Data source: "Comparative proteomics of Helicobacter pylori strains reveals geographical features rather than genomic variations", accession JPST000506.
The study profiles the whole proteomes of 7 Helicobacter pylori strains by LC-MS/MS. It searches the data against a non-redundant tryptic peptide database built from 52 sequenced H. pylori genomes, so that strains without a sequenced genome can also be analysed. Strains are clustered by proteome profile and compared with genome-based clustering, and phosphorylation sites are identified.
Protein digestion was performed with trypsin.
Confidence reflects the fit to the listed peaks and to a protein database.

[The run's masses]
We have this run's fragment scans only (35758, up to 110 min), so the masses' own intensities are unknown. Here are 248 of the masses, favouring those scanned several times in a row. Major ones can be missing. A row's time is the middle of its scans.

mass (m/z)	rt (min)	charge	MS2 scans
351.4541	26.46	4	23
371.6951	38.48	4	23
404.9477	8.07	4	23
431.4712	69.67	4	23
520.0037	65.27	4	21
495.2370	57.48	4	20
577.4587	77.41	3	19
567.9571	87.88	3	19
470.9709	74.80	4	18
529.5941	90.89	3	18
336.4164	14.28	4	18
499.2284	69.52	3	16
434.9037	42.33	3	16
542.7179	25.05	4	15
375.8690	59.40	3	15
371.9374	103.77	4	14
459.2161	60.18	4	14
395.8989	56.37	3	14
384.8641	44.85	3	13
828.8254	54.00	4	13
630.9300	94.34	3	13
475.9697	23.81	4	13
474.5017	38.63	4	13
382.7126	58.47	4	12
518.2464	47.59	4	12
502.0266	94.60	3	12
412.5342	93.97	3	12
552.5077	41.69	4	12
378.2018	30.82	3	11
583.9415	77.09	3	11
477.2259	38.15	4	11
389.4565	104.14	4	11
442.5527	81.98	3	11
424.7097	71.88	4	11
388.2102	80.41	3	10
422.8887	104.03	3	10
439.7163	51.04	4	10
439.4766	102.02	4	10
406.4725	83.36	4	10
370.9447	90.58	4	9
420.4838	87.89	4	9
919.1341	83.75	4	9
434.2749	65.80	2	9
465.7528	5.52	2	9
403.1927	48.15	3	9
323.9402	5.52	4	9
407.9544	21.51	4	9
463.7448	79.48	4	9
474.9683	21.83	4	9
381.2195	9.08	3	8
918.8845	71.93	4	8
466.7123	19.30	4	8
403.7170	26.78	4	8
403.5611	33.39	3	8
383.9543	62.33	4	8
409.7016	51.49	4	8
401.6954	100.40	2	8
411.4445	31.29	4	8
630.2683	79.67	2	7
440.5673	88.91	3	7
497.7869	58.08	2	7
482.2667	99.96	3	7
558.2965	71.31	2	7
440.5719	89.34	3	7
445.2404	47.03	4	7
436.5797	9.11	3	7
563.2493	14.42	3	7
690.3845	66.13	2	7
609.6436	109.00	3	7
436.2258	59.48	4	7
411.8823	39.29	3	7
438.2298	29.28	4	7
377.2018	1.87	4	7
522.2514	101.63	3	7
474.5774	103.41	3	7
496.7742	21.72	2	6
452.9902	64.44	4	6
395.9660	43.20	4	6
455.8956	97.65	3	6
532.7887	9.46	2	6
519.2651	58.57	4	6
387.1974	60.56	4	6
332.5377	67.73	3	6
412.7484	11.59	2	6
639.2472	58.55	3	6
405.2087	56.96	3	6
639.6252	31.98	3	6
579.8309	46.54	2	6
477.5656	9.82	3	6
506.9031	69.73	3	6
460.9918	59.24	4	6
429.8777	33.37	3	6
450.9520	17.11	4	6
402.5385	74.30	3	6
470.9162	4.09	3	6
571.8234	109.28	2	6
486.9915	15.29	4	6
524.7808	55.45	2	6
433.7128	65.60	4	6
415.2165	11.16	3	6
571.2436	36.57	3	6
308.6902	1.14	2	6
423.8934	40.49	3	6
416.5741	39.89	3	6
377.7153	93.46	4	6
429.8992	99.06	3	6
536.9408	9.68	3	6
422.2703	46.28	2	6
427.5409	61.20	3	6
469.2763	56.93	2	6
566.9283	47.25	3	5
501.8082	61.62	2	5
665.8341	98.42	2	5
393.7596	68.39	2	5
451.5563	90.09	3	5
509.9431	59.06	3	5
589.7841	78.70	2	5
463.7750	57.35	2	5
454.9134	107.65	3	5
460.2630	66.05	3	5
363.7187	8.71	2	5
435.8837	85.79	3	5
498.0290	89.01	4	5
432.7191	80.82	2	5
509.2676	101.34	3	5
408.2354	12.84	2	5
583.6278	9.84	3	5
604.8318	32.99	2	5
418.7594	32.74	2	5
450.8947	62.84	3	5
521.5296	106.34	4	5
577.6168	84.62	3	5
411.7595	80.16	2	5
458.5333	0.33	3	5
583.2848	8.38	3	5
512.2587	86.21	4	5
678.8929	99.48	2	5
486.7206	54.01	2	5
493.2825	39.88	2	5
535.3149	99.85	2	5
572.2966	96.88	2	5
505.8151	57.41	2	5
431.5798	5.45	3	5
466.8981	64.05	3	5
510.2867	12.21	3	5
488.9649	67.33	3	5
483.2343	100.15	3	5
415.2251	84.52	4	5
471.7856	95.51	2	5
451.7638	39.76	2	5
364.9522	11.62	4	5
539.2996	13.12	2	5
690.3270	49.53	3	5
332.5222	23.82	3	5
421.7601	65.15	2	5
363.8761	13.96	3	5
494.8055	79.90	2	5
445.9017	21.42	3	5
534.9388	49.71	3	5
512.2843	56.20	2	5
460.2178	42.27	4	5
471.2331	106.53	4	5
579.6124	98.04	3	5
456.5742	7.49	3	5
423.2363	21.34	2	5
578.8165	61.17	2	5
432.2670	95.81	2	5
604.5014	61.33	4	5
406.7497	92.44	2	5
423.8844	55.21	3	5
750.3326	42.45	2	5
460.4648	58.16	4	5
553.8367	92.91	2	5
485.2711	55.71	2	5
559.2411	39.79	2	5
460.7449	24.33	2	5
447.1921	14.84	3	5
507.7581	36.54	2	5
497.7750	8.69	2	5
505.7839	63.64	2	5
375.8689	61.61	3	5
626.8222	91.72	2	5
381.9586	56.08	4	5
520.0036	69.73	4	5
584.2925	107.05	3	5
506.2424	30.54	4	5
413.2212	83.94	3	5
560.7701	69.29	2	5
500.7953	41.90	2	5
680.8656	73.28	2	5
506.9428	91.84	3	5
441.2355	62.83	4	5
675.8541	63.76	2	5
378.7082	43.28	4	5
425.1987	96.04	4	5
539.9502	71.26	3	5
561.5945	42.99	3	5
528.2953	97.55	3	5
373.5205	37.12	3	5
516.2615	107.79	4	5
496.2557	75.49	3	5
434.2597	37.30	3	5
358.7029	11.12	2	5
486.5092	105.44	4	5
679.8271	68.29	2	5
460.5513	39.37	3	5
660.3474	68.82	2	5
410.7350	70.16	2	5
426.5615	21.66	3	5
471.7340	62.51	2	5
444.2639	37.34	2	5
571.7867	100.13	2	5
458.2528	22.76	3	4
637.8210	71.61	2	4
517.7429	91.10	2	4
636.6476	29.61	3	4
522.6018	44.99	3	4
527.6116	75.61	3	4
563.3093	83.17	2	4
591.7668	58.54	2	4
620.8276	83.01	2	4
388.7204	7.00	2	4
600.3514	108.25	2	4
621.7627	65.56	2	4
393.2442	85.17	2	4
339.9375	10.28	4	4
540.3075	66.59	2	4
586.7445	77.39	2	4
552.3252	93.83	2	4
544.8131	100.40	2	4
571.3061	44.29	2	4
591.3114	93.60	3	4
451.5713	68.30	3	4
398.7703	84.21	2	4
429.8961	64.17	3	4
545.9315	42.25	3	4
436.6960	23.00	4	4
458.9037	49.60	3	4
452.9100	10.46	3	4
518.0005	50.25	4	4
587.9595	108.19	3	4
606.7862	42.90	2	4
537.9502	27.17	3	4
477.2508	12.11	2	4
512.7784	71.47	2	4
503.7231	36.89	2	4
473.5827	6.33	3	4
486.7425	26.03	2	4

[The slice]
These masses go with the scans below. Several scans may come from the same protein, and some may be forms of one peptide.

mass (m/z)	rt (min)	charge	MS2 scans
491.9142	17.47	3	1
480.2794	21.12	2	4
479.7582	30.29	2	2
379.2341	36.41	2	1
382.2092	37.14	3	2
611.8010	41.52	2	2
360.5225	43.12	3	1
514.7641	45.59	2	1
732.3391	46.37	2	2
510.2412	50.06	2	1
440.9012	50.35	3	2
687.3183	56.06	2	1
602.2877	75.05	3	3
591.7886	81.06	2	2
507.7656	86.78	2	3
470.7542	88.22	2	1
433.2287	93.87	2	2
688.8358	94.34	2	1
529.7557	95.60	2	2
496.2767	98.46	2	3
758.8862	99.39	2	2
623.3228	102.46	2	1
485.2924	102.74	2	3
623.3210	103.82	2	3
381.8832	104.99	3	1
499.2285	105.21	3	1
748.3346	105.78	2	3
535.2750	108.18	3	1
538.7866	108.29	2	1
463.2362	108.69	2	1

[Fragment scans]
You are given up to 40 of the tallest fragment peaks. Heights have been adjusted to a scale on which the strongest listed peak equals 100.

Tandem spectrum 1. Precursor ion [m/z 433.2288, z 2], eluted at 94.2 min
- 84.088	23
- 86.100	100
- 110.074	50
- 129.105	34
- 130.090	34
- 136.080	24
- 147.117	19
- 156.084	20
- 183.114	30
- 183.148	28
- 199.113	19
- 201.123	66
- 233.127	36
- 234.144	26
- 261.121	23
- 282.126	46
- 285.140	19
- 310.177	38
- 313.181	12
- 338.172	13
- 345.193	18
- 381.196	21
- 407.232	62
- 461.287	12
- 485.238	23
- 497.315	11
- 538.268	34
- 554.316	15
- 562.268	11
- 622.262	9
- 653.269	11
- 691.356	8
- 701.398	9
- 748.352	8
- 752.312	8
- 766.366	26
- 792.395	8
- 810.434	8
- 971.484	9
Rank 1: VLDMPYK [0.95]
Explained peaks:
- y4-NH3++, 261.121
- y2, 310.177
- y3, 407.232
- y4, 538.268
- y6, 766.366

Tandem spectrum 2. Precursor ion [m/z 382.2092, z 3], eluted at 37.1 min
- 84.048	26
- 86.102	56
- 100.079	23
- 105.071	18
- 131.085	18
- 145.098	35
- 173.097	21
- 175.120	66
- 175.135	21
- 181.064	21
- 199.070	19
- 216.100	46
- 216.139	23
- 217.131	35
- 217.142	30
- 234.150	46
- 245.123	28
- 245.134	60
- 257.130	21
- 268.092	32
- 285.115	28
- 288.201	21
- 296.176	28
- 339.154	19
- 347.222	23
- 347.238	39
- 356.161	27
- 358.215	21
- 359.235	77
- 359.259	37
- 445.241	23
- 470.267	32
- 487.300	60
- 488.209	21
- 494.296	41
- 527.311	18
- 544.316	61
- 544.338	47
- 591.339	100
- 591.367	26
Rank 1: SQSANLGQAIR [0.99]
Explained peaks:
- y1, 175.120
- b2-NH3, 199.070
- b2, 216.100
- b3-H2O, 285.115
- y2, 288.201
- b4-H2O, 356.161
- y3, 359.235
- y4-NH3, 470.267
- y4, 487.300
- b5, 488.209
- y5, 544.316

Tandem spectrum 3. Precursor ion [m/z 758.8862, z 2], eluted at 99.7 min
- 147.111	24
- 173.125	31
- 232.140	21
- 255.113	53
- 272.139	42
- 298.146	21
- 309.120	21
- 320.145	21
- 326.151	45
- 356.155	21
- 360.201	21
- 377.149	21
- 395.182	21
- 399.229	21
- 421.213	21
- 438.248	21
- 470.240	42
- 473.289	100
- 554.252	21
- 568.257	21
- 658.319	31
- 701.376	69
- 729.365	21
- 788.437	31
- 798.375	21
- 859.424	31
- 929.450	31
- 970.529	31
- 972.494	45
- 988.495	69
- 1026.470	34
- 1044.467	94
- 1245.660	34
Rank 1: DRTGVEASLDIQGR [0.99]
Explained peaks:
- y2, 232.140
- b2-NH3, 255.113
- b2, 272.139
- b3-NH3, 356.155
- y3, 360.201
- y4, 473.289
- b6, 658.319
- y13++, 701.376
- b7, 729.365
- y7, 788.437
- b8-H2O, 798.375
- y9, 988.495
- b10-H2O, 1026.470
- y12, 1245.660

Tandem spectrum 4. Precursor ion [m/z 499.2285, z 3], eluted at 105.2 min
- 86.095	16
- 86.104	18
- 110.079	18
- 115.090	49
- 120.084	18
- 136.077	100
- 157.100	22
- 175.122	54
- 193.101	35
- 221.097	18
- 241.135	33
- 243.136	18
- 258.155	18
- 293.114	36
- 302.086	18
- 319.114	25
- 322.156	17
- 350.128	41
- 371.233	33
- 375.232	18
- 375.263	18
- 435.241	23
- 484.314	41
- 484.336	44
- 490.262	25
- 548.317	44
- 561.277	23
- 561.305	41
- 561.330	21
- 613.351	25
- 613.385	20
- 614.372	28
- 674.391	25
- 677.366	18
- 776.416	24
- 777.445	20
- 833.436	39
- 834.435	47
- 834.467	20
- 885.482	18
Rank 1: AADDSSGM[+15.9949]AIADSLR [0.85] or anything else [0.15]
Explained peaks:
- L/I immonium, 86.095
- y1, 175.122
- y3, 375.232
- y4, 490.262
- y5, 561.305
- y6, 674.391
- y9-CH4SO, 885.482

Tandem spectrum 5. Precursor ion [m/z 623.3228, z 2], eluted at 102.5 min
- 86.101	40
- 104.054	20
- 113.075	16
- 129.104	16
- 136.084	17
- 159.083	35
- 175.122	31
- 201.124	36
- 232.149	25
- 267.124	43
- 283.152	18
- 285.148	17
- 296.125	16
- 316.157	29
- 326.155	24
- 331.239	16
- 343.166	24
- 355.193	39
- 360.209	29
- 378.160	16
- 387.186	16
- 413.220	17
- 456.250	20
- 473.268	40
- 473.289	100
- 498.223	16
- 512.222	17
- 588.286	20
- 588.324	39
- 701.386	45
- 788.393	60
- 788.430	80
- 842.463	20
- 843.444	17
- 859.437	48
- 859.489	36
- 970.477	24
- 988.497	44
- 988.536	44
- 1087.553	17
Compared with scan 3, the neutral mass is about 271.13 Da lighter. The peaks in common include that scan's y4, y7 and y9. Moved by the same mass: that scan's b6 to 387.186 (b4 here).
Rank 1: TGVEASLDIQGR [0.99]
Explained peaks:
- y3-NH3, 343.166
- b4, 387.186
- y4-NH3, 456.250
- y4, 473.289
- y6, 701.386
- y7, 788.430
- y9-H2O, 970.477
- y9, 988.497
- y10, 1087.553

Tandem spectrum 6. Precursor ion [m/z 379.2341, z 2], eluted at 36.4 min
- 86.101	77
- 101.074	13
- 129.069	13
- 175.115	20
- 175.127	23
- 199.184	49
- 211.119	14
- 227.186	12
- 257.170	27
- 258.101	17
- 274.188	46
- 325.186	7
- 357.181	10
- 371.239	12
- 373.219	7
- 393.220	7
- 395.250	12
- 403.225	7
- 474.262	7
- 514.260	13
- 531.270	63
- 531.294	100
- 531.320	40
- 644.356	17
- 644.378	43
Rank 1: LLGAEVR [0.98]
Explained peaks:
- a2, 199.184
- y2, 274.188
- y3, 403.225
- y4, 474.262
- y5-NH3, 514.260
- y5, 531.294
- y6, 644.378

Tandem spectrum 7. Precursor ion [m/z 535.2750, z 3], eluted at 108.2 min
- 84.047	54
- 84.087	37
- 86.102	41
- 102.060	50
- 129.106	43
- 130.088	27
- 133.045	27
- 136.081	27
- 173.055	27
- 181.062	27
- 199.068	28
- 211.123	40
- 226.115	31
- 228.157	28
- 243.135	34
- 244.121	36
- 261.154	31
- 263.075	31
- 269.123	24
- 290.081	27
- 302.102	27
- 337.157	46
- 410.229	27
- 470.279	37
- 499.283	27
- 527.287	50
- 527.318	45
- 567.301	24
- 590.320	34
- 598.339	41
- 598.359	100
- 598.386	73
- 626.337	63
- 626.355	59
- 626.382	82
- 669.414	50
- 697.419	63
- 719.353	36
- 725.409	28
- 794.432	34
Rank 1: ARIEGVVC[+57.0215]ESLENK [0.90]
Explained peaks:
- y1-NH3, 130.088
- y4-H2O++, 243.135
- y2, 261.154
- b4, 470.279
- b5, 527.287
- y5, 590.320
- a6, 598.359
- b6, 626.355
- y6, 719.353

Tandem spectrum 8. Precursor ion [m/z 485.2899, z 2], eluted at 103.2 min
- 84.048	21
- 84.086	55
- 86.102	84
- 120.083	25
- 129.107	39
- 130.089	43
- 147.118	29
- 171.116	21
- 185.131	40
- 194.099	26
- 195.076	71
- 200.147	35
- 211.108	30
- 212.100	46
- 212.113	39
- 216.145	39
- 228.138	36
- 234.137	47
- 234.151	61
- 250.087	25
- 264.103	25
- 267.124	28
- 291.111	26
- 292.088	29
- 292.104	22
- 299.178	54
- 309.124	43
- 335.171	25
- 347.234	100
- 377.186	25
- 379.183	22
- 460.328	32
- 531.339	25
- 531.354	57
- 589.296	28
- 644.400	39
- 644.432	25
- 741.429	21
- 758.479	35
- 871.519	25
Rank 1: NPNIAILSK [0.99]
Explained peaks:
- b2-NH3, 195.076
- b2, 212.100
- b3-NH3, 309.124
- y3, 347.234
- y5, 531.354
- y6, 644.432
- y7, 758.479

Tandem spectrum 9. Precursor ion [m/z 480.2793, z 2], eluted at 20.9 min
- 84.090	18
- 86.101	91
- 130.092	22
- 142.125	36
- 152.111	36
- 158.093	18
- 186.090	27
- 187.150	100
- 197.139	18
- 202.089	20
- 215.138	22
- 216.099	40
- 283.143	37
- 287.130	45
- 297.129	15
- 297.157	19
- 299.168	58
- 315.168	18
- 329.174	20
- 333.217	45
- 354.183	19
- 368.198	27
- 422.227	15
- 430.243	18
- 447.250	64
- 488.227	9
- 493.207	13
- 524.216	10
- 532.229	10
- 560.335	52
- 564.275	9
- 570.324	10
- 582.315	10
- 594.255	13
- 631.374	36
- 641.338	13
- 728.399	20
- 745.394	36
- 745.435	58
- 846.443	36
Rank 1: LTNAINSVK [0.99]
Explained peaks:
- b2, 215.138
- int NAI, 299.168
- b3, 329.174
- y3, 333.217
- y4, 447.250
- y5, 560.335
- y6, 631.374
- y7-NH3, 728.399
- y7, 745.435

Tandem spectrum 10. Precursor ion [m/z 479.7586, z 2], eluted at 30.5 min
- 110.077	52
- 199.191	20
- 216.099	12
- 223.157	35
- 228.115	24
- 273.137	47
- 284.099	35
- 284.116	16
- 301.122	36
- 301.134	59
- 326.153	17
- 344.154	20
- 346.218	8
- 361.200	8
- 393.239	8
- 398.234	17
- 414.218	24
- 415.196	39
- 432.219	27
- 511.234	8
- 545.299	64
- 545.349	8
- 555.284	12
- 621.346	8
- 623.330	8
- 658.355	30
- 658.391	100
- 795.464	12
Rank 1: YHLIAGER [0.99]
Explained peaks:
- a2, 273.137
- b2, 301.134
- y3-NH3, 344.154
- y7++, 398.234
- b3, 414.218
- y4-NH3, 415.196
- y4, 432.219
- y5, 545.299
- y6, 658.391
- y7, 795.464

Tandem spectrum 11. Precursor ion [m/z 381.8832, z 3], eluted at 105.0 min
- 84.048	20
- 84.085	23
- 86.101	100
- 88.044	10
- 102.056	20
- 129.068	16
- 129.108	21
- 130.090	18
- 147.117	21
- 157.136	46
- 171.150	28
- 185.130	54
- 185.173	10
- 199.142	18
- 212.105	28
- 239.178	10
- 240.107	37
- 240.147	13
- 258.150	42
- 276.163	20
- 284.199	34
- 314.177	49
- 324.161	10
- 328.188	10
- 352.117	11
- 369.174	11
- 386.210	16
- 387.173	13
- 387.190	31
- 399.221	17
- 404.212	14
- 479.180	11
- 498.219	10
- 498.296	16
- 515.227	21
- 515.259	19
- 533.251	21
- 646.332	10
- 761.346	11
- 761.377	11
Rank 1: AIVVDIEQEK [0.99]
Explained peaks:
- E immonium, 102.056
- y1, 147.117
- a2, 157.136
- b2, 185.130
- y2-H2O, 258.150
- b3, 284.199
- int VDI, 328.188
- y3-H2O, 386.210
- y3-NH3, 387.190
- y3, 404.212
- b5, 498.296
- y4-H2O, 515.259
- y4, 533.251
- y5, 646.332
- y6, 761.377

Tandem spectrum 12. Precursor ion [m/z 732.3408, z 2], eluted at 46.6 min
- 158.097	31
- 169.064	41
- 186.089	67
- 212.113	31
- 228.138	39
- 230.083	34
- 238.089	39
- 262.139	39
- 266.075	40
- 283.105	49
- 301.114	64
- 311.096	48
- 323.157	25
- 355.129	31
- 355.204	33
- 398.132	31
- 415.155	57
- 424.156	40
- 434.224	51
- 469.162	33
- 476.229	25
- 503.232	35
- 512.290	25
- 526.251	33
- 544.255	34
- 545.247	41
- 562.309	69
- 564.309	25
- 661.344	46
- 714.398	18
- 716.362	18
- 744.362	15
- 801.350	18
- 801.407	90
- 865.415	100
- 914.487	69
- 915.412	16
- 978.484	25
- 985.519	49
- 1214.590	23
Rank 1: NANDAIGM[+15.9949]VQTADK [0.99]
Explained peaks:
- b2, 186.089
- y2, 262.139
- b3-NH3, 283.105
- int AND, 301.114
- b4-NH3, 398.132
- b4, 415.155
- y4, 434.224
- b5-NH3, 469.162
- y5-NH3, 545.247
- y6, 661.344
- y8-CH4SO, 801.407
- y8, 865.415
- y9-CH4SO, 914.487
- y9, 978.484
- y12-CH4SO, 1214.590

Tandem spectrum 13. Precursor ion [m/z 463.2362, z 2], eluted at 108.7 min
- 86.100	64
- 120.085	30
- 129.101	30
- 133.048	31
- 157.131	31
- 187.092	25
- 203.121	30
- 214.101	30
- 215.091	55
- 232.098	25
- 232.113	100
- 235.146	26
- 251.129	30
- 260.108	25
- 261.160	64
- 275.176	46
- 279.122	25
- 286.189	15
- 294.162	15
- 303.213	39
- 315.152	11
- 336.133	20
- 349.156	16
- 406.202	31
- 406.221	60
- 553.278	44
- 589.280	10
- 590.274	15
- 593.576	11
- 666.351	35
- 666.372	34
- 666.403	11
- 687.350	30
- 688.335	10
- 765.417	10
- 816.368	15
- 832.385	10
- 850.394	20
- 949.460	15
Rank 1: C[+57.0215]VIFMGAK [0.90]
Explained peaks:
- y1-H2O, 129.101
- a2, 232.113
- b2, 260.108
- y3, 275.176
- y5, 553.278
- y6, 666.372

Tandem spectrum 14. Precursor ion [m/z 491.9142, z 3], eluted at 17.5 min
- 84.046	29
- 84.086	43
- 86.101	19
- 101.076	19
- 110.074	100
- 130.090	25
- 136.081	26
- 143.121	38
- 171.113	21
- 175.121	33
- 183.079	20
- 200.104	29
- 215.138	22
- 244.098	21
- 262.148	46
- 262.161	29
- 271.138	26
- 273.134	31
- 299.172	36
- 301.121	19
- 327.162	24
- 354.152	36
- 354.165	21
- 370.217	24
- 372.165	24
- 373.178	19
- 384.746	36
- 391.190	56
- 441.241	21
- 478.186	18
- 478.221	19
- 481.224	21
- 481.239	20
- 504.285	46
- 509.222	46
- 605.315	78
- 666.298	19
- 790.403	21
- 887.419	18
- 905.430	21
Rank 1: AVQAAQDGQTLESR [0.99]
Explained peaks:
- b2, 171.113
- y1, 175.121
- y2, 262.148
- int QAA, 271.138
- b3, 299.172
- y3-H2O, 373.178
- y3, 391.190
- b5, 441.241
- y4, 504.285
- y5, 605.315
- y7, 790.403
- y8-H2O, 887.419
- y8, 905.430

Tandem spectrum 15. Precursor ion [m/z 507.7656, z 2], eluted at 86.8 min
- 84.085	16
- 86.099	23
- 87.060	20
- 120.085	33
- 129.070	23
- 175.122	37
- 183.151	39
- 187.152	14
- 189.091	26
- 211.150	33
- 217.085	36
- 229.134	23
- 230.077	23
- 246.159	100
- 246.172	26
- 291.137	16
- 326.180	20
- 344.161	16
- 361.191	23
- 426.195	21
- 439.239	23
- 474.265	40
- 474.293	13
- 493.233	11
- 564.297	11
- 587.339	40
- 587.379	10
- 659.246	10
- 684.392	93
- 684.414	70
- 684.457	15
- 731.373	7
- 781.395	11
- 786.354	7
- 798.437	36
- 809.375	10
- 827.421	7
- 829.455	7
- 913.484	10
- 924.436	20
Rank 1: TDNPLLDAR [0.99]
Explained peaks:
- L/I immonium, 86.099
- y1, 175.122
- a2, 189.091
- b2, 217.085
- y2-NH3, 229.134
- y2, 246.159
- y3-NH3, 344.161
- y3, 361.191
- y4, 474.265
- y6, 684.414
- y8, 913.484

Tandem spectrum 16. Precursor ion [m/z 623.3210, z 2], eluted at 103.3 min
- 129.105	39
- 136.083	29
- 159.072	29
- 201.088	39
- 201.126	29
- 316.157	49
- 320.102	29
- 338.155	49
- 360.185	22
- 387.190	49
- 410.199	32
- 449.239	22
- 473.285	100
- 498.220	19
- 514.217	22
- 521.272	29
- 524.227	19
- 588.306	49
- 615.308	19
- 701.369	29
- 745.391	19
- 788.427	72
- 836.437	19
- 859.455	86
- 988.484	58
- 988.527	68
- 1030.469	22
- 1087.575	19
Same precursor as scan 5. Recurring here: that scan's b4, y4, y7 and y10.
Rank 1: TGVEASLDIQGR [0.90]
Explained peaks:
- b4, 387.190
- y4, 473.285
- y5, 588.306
- y7, 788.427
- y8, 859.455
- y10, 1087.575

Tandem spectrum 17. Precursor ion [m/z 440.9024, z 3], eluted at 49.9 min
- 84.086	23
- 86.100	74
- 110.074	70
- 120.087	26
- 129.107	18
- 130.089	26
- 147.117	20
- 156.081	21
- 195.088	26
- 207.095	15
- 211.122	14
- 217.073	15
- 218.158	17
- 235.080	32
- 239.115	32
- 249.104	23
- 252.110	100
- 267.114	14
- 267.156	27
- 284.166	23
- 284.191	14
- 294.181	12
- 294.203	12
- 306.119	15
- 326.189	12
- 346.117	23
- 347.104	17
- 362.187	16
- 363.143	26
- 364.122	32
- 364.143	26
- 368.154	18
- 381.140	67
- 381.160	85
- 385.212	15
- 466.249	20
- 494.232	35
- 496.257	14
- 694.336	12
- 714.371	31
Rank 1: NHEILSLETHK [0.99]
Explained peaks:
- H immonium, 110.074
- b2-NH3, 235.080
- b2, 252.110
- y2, 284.166
- b3-H2O, 363.143
- b3-NH3, 364.122
- int ETH, 368.154
- b3, 381.140
- y3, 385.212
- b4, 494.232
- y4-H2O, 496.257
- b6, 694.336
- y6, 714.371

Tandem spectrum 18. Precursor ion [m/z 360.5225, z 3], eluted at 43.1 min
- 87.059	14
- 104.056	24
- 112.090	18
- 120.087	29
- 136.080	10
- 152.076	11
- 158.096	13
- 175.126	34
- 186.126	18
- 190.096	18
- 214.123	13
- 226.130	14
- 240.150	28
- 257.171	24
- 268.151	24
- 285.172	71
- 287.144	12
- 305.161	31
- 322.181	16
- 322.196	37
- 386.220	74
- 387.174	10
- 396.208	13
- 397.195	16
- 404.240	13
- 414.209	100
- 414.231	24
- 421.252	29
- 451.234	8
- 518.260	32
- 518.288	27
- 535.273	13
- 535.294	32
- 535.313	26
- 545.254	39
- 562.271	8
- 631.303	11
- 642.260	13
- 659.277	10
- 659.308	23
Rank 1: RQEMNVFR [0.85] or anything else [0.15]
Explained peaks:
- a2, 257.171
- y4++, 268.151
- b2, 285.172
- y2-NH3, 305.161
- a3, 386.220
- b3, 414.209
- y3, 421.252
- y4, 535.294
- b4, 545.254
- b5-NH3, 642.260

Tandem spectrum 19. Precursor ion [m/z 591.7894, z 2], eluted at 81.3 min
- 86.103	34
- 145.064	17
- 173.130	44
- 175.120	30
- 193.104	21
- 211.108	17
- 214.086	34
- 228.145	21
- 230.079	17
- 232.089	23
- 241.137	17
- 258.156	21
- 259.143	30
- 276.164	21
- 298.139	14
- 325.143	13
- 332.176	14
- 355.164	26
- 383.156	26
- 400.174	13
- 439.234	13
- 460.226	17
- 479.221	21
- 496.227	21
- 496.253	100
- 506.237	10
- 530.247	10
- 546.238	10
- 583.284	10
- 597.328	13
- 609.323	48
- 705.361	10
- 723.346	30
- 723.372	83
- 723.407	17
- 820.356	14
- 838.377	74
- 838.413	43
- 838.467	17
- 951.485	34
Rank 1: SGSLDNLGYTR [0.99]
Explained peaks:
- y1, 175.120
- b3-H2O, 214.086
- int DN, 230.079
- b3, 232.089
- y2-H2O, 258.156
- y2-NH3, 259.143
- y2, 276.164
- y3, 439.234
- y4-NH3, 479.221
- y4, 496.253
- precursor-NH3++, 583.284
- y6-H2O, 705.361
- y6, 723.372
- y7, 838.413
- y8, 951.485

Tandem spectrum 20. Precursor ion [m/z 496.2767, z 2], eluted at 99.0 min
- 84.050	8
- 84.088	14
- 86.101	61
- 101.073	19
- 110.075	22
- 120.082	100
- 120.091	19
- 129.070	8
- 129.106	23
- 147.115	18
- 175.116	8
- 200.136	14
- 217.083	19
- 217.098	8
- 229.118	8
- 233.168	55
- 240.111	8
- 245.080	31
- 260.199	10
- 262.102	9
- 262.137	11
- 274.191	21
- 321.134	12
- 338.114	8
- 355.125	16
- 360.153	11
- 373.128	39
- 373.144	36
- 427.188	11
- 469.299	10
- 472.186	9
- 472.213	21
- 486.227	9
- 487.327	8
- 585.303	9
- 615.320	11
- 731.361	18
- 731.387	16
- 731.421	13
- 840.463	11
Rank 1: FIDEQVIK [0.95]
Explained peaks:
- F immonium, 120.082
- y1, 147.115
- a2, 233.168
- y2, 260.199
- y4, 487.327
- y6, 731.387

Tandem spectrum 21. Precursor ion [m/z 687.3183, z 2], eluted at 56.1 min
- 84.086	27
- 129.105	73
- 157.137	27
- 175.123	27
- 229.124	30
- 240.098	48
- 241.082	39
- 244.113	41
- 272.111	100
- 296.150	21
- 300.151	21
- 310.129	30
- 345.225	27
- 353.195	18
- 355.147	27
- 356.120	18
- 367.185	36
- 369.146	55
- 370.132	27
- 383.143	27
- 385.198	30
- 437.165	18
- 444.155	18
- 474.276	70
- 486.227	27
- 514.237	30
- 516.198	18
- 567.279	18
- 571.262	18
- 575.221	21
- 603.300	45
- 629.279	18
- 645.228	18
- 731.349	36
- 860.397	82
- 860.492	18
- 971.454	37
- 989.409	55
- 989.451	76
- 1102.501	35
Rank 1: C[+39.9949]KIEEQEEVAR [0.65] or anything else [0.35]
Explained peaks:
- a2, 244.113
- b2, 272.111
- y3, 345.225
- b3-H2O, 367.185
- b3, 385.198
- y4, 474.276
- y8-H2O++, 486.227
- b4, 514.237
- int EEQE, 516.198
- y5, 603.300
- y7, 860.397
- y8-H2O, 971.454
- y8, 989.451

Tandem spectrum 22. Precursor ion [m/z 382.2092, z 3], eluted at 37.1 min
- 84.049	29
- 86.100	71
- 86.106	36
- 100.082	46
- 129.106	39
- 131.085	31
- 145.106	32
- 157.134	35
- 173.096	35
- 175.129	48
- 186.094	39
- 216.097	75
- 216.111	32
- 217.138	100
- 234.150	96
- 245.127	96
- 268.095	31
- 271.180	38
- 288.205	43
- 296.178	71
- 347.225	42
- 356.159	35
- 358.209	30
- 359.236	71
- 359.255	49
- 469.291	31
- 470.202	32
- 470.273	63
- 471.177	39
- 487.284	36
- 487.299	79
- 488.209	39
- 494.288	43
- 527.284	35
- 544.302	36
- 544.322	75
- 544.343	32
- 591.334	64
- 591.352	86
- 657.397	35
Same precursor as scan 2 and at about the same time. Recurring here: that scan's b2, b5, y2, y3, y4 and y5.
Rank 1: SQSANLGQAIR [0.99]
Explained peaks:
- b2, 216.097
- y2-NH3, 271.180
- y2, 288.205
- b4-H2O, 356.159
- y3, 359.236
- b5-H2O, 470.202
- y4-NH3, 470.273
- b5-NH3, 471.177
- y4, 487.299
- b5, 488.209
- y5-NH3, 527.284
- y5, 544.322
- y6, 657.397

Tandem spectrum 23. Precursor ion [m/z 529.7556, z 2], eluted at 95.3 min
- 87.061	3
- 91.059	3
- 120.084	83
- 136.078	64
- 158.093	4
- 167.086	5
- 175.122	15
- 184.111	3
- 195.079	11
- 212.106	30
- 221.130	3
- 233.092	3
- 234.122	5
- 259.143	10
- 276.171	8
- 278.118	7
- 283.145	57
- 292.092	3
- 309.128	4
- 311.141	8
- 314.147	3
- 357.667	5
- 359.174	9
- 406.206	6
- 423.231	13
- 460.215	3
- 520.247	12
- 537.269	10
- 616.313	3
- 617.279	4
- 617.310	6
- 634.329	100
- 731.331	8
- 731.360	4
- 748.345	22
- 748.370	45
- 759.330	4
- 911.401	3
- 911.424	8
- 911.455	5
Rank 1: FYNPNFTR [0.99]
Explained peaks:
- F immonium, 120.084
- Y immonium, 136.078
- y1-NH3, 158.093
- y1, 175.122
- y2-NH3, 259.143
- y2, 276.171
- a2, 283.145
- b2, 311.141
- y3-NH3, 406.206
- y3, 423.231
- int PNFT, 460.215
- y4-NH3, 520.247
- y4, 537.269
- y5-H2O, 616.313
- y5-NH3, 617.310
- y5, 634.329
- y6-NH3, 731.360
- y6, 748.370
- y7, 911.424

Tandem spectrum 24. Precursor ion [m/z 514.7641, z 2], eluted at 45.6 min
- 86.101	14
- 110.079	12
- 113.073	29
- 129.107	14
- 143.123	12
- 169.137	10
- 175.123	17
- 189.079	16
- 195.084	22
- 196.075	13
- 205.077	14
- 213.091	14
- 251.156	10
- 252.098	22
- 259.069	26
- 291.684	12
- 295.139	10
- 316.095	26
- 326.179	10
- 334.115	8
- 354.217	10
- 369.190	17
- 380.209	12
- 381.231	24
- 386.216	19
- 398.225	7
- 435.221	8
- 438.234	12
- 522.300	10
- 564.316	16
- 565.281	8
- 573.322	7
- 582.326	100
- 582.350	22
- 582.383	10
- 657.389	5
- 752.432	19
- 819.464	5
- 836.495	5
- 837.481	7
Rank 1: EM[+15.9949]GIPVGPGR [0.90]
Explained peaks:
- b3-H2O, 316.095
- y4-NH3, 369.190
- y4, 386.216
- y6, 582.326
- y8, 752.432

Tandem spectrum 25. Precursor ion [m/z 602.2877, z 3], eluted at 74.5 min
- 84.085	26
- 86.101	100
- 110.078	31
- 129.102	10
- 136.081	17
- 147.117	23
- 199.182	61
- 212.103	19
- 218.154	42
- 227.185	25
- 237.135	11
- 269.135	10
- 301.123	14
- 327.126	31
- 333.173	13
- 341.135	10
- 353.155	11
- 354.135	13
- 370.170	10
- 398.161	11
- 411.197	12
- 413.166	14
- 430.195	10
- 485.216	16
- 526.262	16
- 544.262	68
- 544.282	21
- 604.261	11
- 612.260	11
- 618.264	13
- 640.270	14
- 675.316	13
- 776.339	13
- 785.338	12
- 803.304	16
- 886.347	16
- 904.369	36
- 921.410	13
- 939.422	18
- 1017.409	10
Rank 1: IIATNDTHYTMPNDAK [0.90]
Explained peaks:
- y1-H2O, 129.102
- a2, 199.182
- y2, 218.154
- y3, 333.173
- y4-NH3, 430.195
- y5-H2O, 526.262
- y5, 544.282
- y6, 675.316
- y8-H2O, 921.410
- y8, 939.422

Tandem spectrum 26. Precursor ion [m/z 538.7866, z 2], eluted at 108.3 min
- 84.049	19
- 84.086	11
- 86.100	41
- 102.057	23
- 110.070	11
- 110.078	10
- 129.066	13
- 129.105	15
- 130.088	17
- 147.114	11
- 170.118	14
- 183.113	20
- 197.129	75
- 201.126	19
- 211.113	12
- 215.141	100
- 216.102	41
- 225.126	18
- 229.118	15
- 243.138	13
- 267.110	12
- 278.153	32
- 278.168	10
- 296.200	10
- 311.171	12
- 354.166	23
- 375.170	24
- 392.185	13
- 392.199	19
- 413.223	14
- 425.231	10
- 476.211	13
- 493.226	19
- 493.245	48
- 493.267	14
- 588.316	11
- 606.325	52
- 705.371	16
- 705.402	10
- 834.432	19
Rank 1: EIEVITNMK [0.99]
Explained peaks:
- y1-H2O, 129.105
- y1-NH3, 130.088
- y1, 147.114
- int EV-CO, 201.126
- a2, 215.141
- b2-H2O, 225.126
- int EV, 229.118
- b2, 243.138
- y2, 278.153
- b3-H2O, 354.166
- y3-NH3, 375.170
- y3, 392.199
- y4-NH3, 476.211
- y4, 493.245
- y5-H2O, 588.316
- y5, 606.325
- y6, 705.402
- y7, 834.432

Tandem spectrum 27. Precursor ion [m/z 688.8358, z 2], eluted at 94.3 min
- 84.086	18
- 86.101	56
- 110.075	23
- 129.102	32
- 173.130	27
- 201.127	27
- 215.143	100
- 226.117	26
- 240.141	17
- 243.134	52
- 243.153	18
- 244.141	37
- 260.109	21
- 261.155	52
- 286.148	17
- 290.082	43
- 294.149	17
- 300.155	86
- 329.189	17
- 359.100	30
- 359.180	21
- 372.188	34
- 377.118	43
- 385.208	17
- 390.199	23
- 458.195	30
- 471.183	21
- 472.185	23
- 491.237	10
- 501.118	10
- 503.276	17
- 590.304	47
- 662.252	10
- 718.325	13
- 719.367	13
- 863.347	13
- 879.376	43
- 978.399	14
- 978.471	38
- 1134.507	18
Compared with scan 7, this peptide measures about 227.15 Da lighter. Recurring here: scan 7's y2 and y6. Moved by the same mass: that scan's b4 to 243.134 (b2 here).
Rank 1: IEGVVC[+57.0215]ESLENK [0.99]
Explained peaks:
- y1-H2O, 129.102
- a2, 215.143
- b2, 243.134
- y2, 261.155
- int C[+57.0215]E, 290.082
- b3, 300.155
- y3-H2O, 372.188
- int EGVV, 385.208
- y3, 390.199
- y4, 503.276
- y5, 590.304
- y6, 719.367
- y7, 879.376
- y8, 978.471

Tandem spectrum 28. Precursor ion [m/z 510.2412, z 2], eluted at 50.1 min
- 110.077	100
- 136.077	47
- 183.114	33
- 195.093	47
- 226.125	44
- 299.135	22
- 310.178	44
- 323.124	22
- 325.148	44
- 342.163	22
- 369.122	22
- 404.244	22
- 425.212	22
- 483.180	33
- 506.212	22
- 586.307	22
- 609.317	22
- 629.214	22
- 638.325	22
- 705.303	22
Rank 1: [-17.0265]-QVNGVNDYK [0.90]
Explained peaks:
- Y immonium, 136.077
- a2, 183.114
- y2, 310.178
- b3, 325.148
- y5, 638.325

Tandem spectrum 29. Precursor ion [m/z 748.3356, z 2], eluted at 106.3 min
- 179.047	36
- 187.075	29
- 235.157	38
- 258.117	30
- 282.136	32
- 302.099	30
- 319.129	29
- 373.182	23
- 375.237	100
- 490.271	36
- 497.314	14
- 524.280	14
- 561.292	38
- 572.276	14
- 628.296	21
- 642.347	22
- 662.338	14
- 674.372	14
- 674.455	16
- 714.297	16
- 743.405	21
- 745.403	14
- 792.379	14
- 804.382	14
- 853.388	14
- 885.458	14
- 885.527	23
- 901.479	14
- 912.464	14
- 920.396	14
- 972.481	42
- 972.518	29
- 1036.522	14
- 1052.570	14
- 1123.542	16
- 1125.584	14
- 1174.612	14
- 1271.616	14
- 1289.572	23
The same neutral mass as scan 4, in a different charge state. Shared peaks include that scan's y3, y4 and y5.
Rank 1: AADDSSGM[+15.9949]AIADSLR [0.90]
Explained peaks:
- int ADD, 302.099
- y3, 375.237
- y4, 490.271
- y5, 561.292
- y6, 674.372
- y10-CH4SO, 972.518
- y10, 1036.522
- y11, 1123.542

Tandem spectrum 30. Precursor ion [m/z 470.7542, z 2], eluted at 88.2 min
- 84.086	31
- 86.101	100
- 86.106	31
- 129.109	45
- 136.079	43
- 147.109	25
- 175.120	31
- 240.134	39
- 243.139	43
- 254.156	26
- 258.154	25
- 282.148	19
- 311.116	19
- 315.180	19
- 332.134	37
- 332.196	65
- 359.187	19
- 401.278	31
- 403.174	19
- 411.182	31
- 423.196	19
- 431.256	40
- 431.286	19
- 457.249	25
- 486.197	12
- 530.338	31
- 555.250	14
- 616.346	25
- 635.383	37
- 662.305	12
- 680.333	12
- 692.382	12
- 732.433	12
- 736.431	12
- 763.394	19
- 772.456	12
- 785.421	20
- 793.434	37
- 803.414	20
Rank 1: [-17.0265]-QGLEVVGQK [0.98]
Explained peaks:
- b3, 282.148
- y3, 332.196
- b4, 411.182
- y4, 431.256
- y5, 530.338
- y7, 772.456

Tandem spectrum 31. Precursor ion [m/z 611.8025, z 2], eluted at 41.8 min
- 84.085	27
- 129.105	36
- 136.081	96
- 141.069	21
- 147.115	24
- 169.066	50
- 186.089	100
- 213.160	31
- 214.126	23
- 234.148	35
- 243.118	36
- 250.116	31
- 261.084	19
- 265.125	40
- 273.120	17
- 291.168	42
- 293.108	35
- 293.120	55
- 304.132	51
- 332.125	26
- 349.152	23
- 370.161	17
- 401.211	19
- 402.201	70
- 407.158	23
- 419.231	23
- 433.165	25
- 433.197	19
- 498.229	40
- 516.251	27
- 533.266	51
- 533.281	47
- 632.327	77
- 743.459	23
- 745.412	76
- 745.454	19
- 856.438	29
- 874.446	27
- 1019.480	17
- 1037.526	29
Rank 1: ANYELVNQGSK [0.99]
Explained peaks:
- y1, 147.115
- b2, 186.089
- int LV, 213.160
- y2, 234.148
- int QGS, 273.120
- y3, 291.168
- b3-NH3, 332.125
- b3, 349.152
- y4-H2O, 401.211
- y4-NH3, 402.201
- int NYE, 407.158
- y4, 419.231
- y5-NH3, 516.251
- y5, 533.266
- y6, 632.327
- y7, 745.412
- y8-H2O, 856.438
- y8, 874.446
- y9, 1037.526

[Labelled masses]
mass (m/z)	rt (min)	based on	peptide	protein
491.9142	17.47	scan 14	AVQAAQDGQTLESR	flaB
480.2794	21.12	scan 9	LTNAINSVK	flaB
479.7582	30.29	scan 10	YHLIAGER	ParB/RepB/Spo0J family partition protein (A0A438ZE14)
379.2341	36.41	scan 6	LLGAEVR	trpB
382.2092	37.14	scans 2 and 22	SQSANLGQAIR	flaB
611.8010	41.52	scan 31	ANYELVNQGSK	DUF4006 family protein (A0AB73HK52)
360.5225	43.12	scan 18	RQEMNVFR	trpB
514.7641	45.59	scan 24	EM[+15.9949]GIPVGPGR	dnaE
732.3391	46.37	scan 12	NANDAIGM[+15.9949]VQTADK	flaB
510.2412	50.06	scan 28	[-17.0265]-QVNGVNDYK	flaB
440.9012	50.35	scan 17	NHEILSLETHK	Bifunctional diaminohydroxyphosphoribosylaminopyrimidine deaminase/5-amino-6-(5-phosphoribosylamino)uracil reductase (A0ABD7CE54)
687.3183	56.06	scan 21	C[+39.9949]KIEEQEEVAR (uncertain)	dnaE, if the peptide is right
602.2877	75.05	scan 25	IIATNDTHYTMPNDAK	dnaE
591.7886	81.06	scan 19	SGSLDNLGYTR	dnaE
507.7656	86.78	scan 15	TDNPLLDAR	Bifunctional diaminohydroxyphosphoribosylaminopyrimidine deaminase/5-amino-6-(5-phosphoribosylamino)uracil reductase (A0ABD7CE54)
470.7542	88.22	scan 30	[-17.0265]-QGLEVVGQK	Peptidase (A0A1A9HDN1)
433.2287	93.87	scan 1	VLDMPYK	dnaE
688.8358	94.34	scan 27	IEGVVC[+57.0215]ESLENK	Bifunctional diaminohydroxyphosphoribosylaminopyrimidine deaminase/5-amino-6-(5-phosphoribosylamino)uracil reductase (A0ABD7CE54)
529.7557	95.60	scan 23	FYNPNFTR	Peptidase (A0A1A9HDN1)
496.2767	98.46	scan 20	FIDEQVIK	dnaE
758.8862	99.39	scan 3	DRTGVEASLDIQGR	flaB
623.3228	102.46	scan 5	TGVEASLDIQGR	flaB
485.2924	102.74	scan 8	NPNIAILSK	Bifunctional diaminohydroxyphosphoribosylaminopyrimidine deaminase/5-amino-6-(5-phosphoribosylamino)uracil reductase (A0ABD7CE54)
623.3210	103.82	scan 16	TGVEASLDIQGR	flaB
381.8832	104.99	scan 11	AIVVDIEQEK	ParB/RepB/Spo0J family partition protein (A0A438ZE14)
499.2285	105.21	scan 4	AADDSSGM[+15.9949]AIADSLR	flaB
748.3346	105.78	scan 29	AADDSSGM[+15.9949]AIADSLR	flaB
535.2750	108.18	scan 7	ARIEGVVC[+57.0215]ESLENK	Bifunctional diaminohydroxyphosphoribosylaminopyrimidine deaminase/5-amino-6-(5-phosphoribosylamino)uracil reductase (A0ABD7CE54)
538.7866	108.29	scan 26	EIEVITNMK	dnaE
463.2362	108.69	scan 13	C[+57.0215]VIFMGAK	a variant or close relative of trpB

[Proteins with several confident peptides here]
- Scans 1, 19, 20, 24, 25 and 26: 6 peptides of DNA polymerase III subunit alpha (dnaE, Q9ZJF9). These scans cover residues 195-202, 211-226, 352-360, 377-386, 472-478 and 918-928 of its 1211 residues. Scan 21 may belong here too.
- Scans 2, 3, 4, 5, 9, 12, 14, 16, 22, 28 and 29: 8 peptides of Flagellin B (flaB, Q07911). These scans cover residues 41-80, 96-109, 202-210 and 284-306 of its 514 residues.
- Scans 6, 13 and 18: 3 peptides of Tryptophan synthase beta chain (trpB, A0A1Q9J9C3) or of its close relatives.
- Scans 7, 8, 15, 17 and 27: 5 peptides of Bifunctional diaminohydroxyphosphoribosylaminopyrimidine deaminase/5-amino-6-(5-phosphoribosylamino)uracil reductase (HGK51_07285, A0ABD7CE54). These scans cover residues 36-46, 147-160, 223-231 and 241-249 of its 344 residues.
- Scans 10 and 11: 2 peptides of ParB/RepB/Spo0J family partition protein (EC574_07575, A0A438ZE14). These scans cover residues 82-89 and 104-113 of its 290 residues.
- Scans 23 and 30: 2 peptides of Peptidase (AA977_02435, A0A1A9HDN1). These scans cover residues 34-42 and 241-248 of its 333 residues.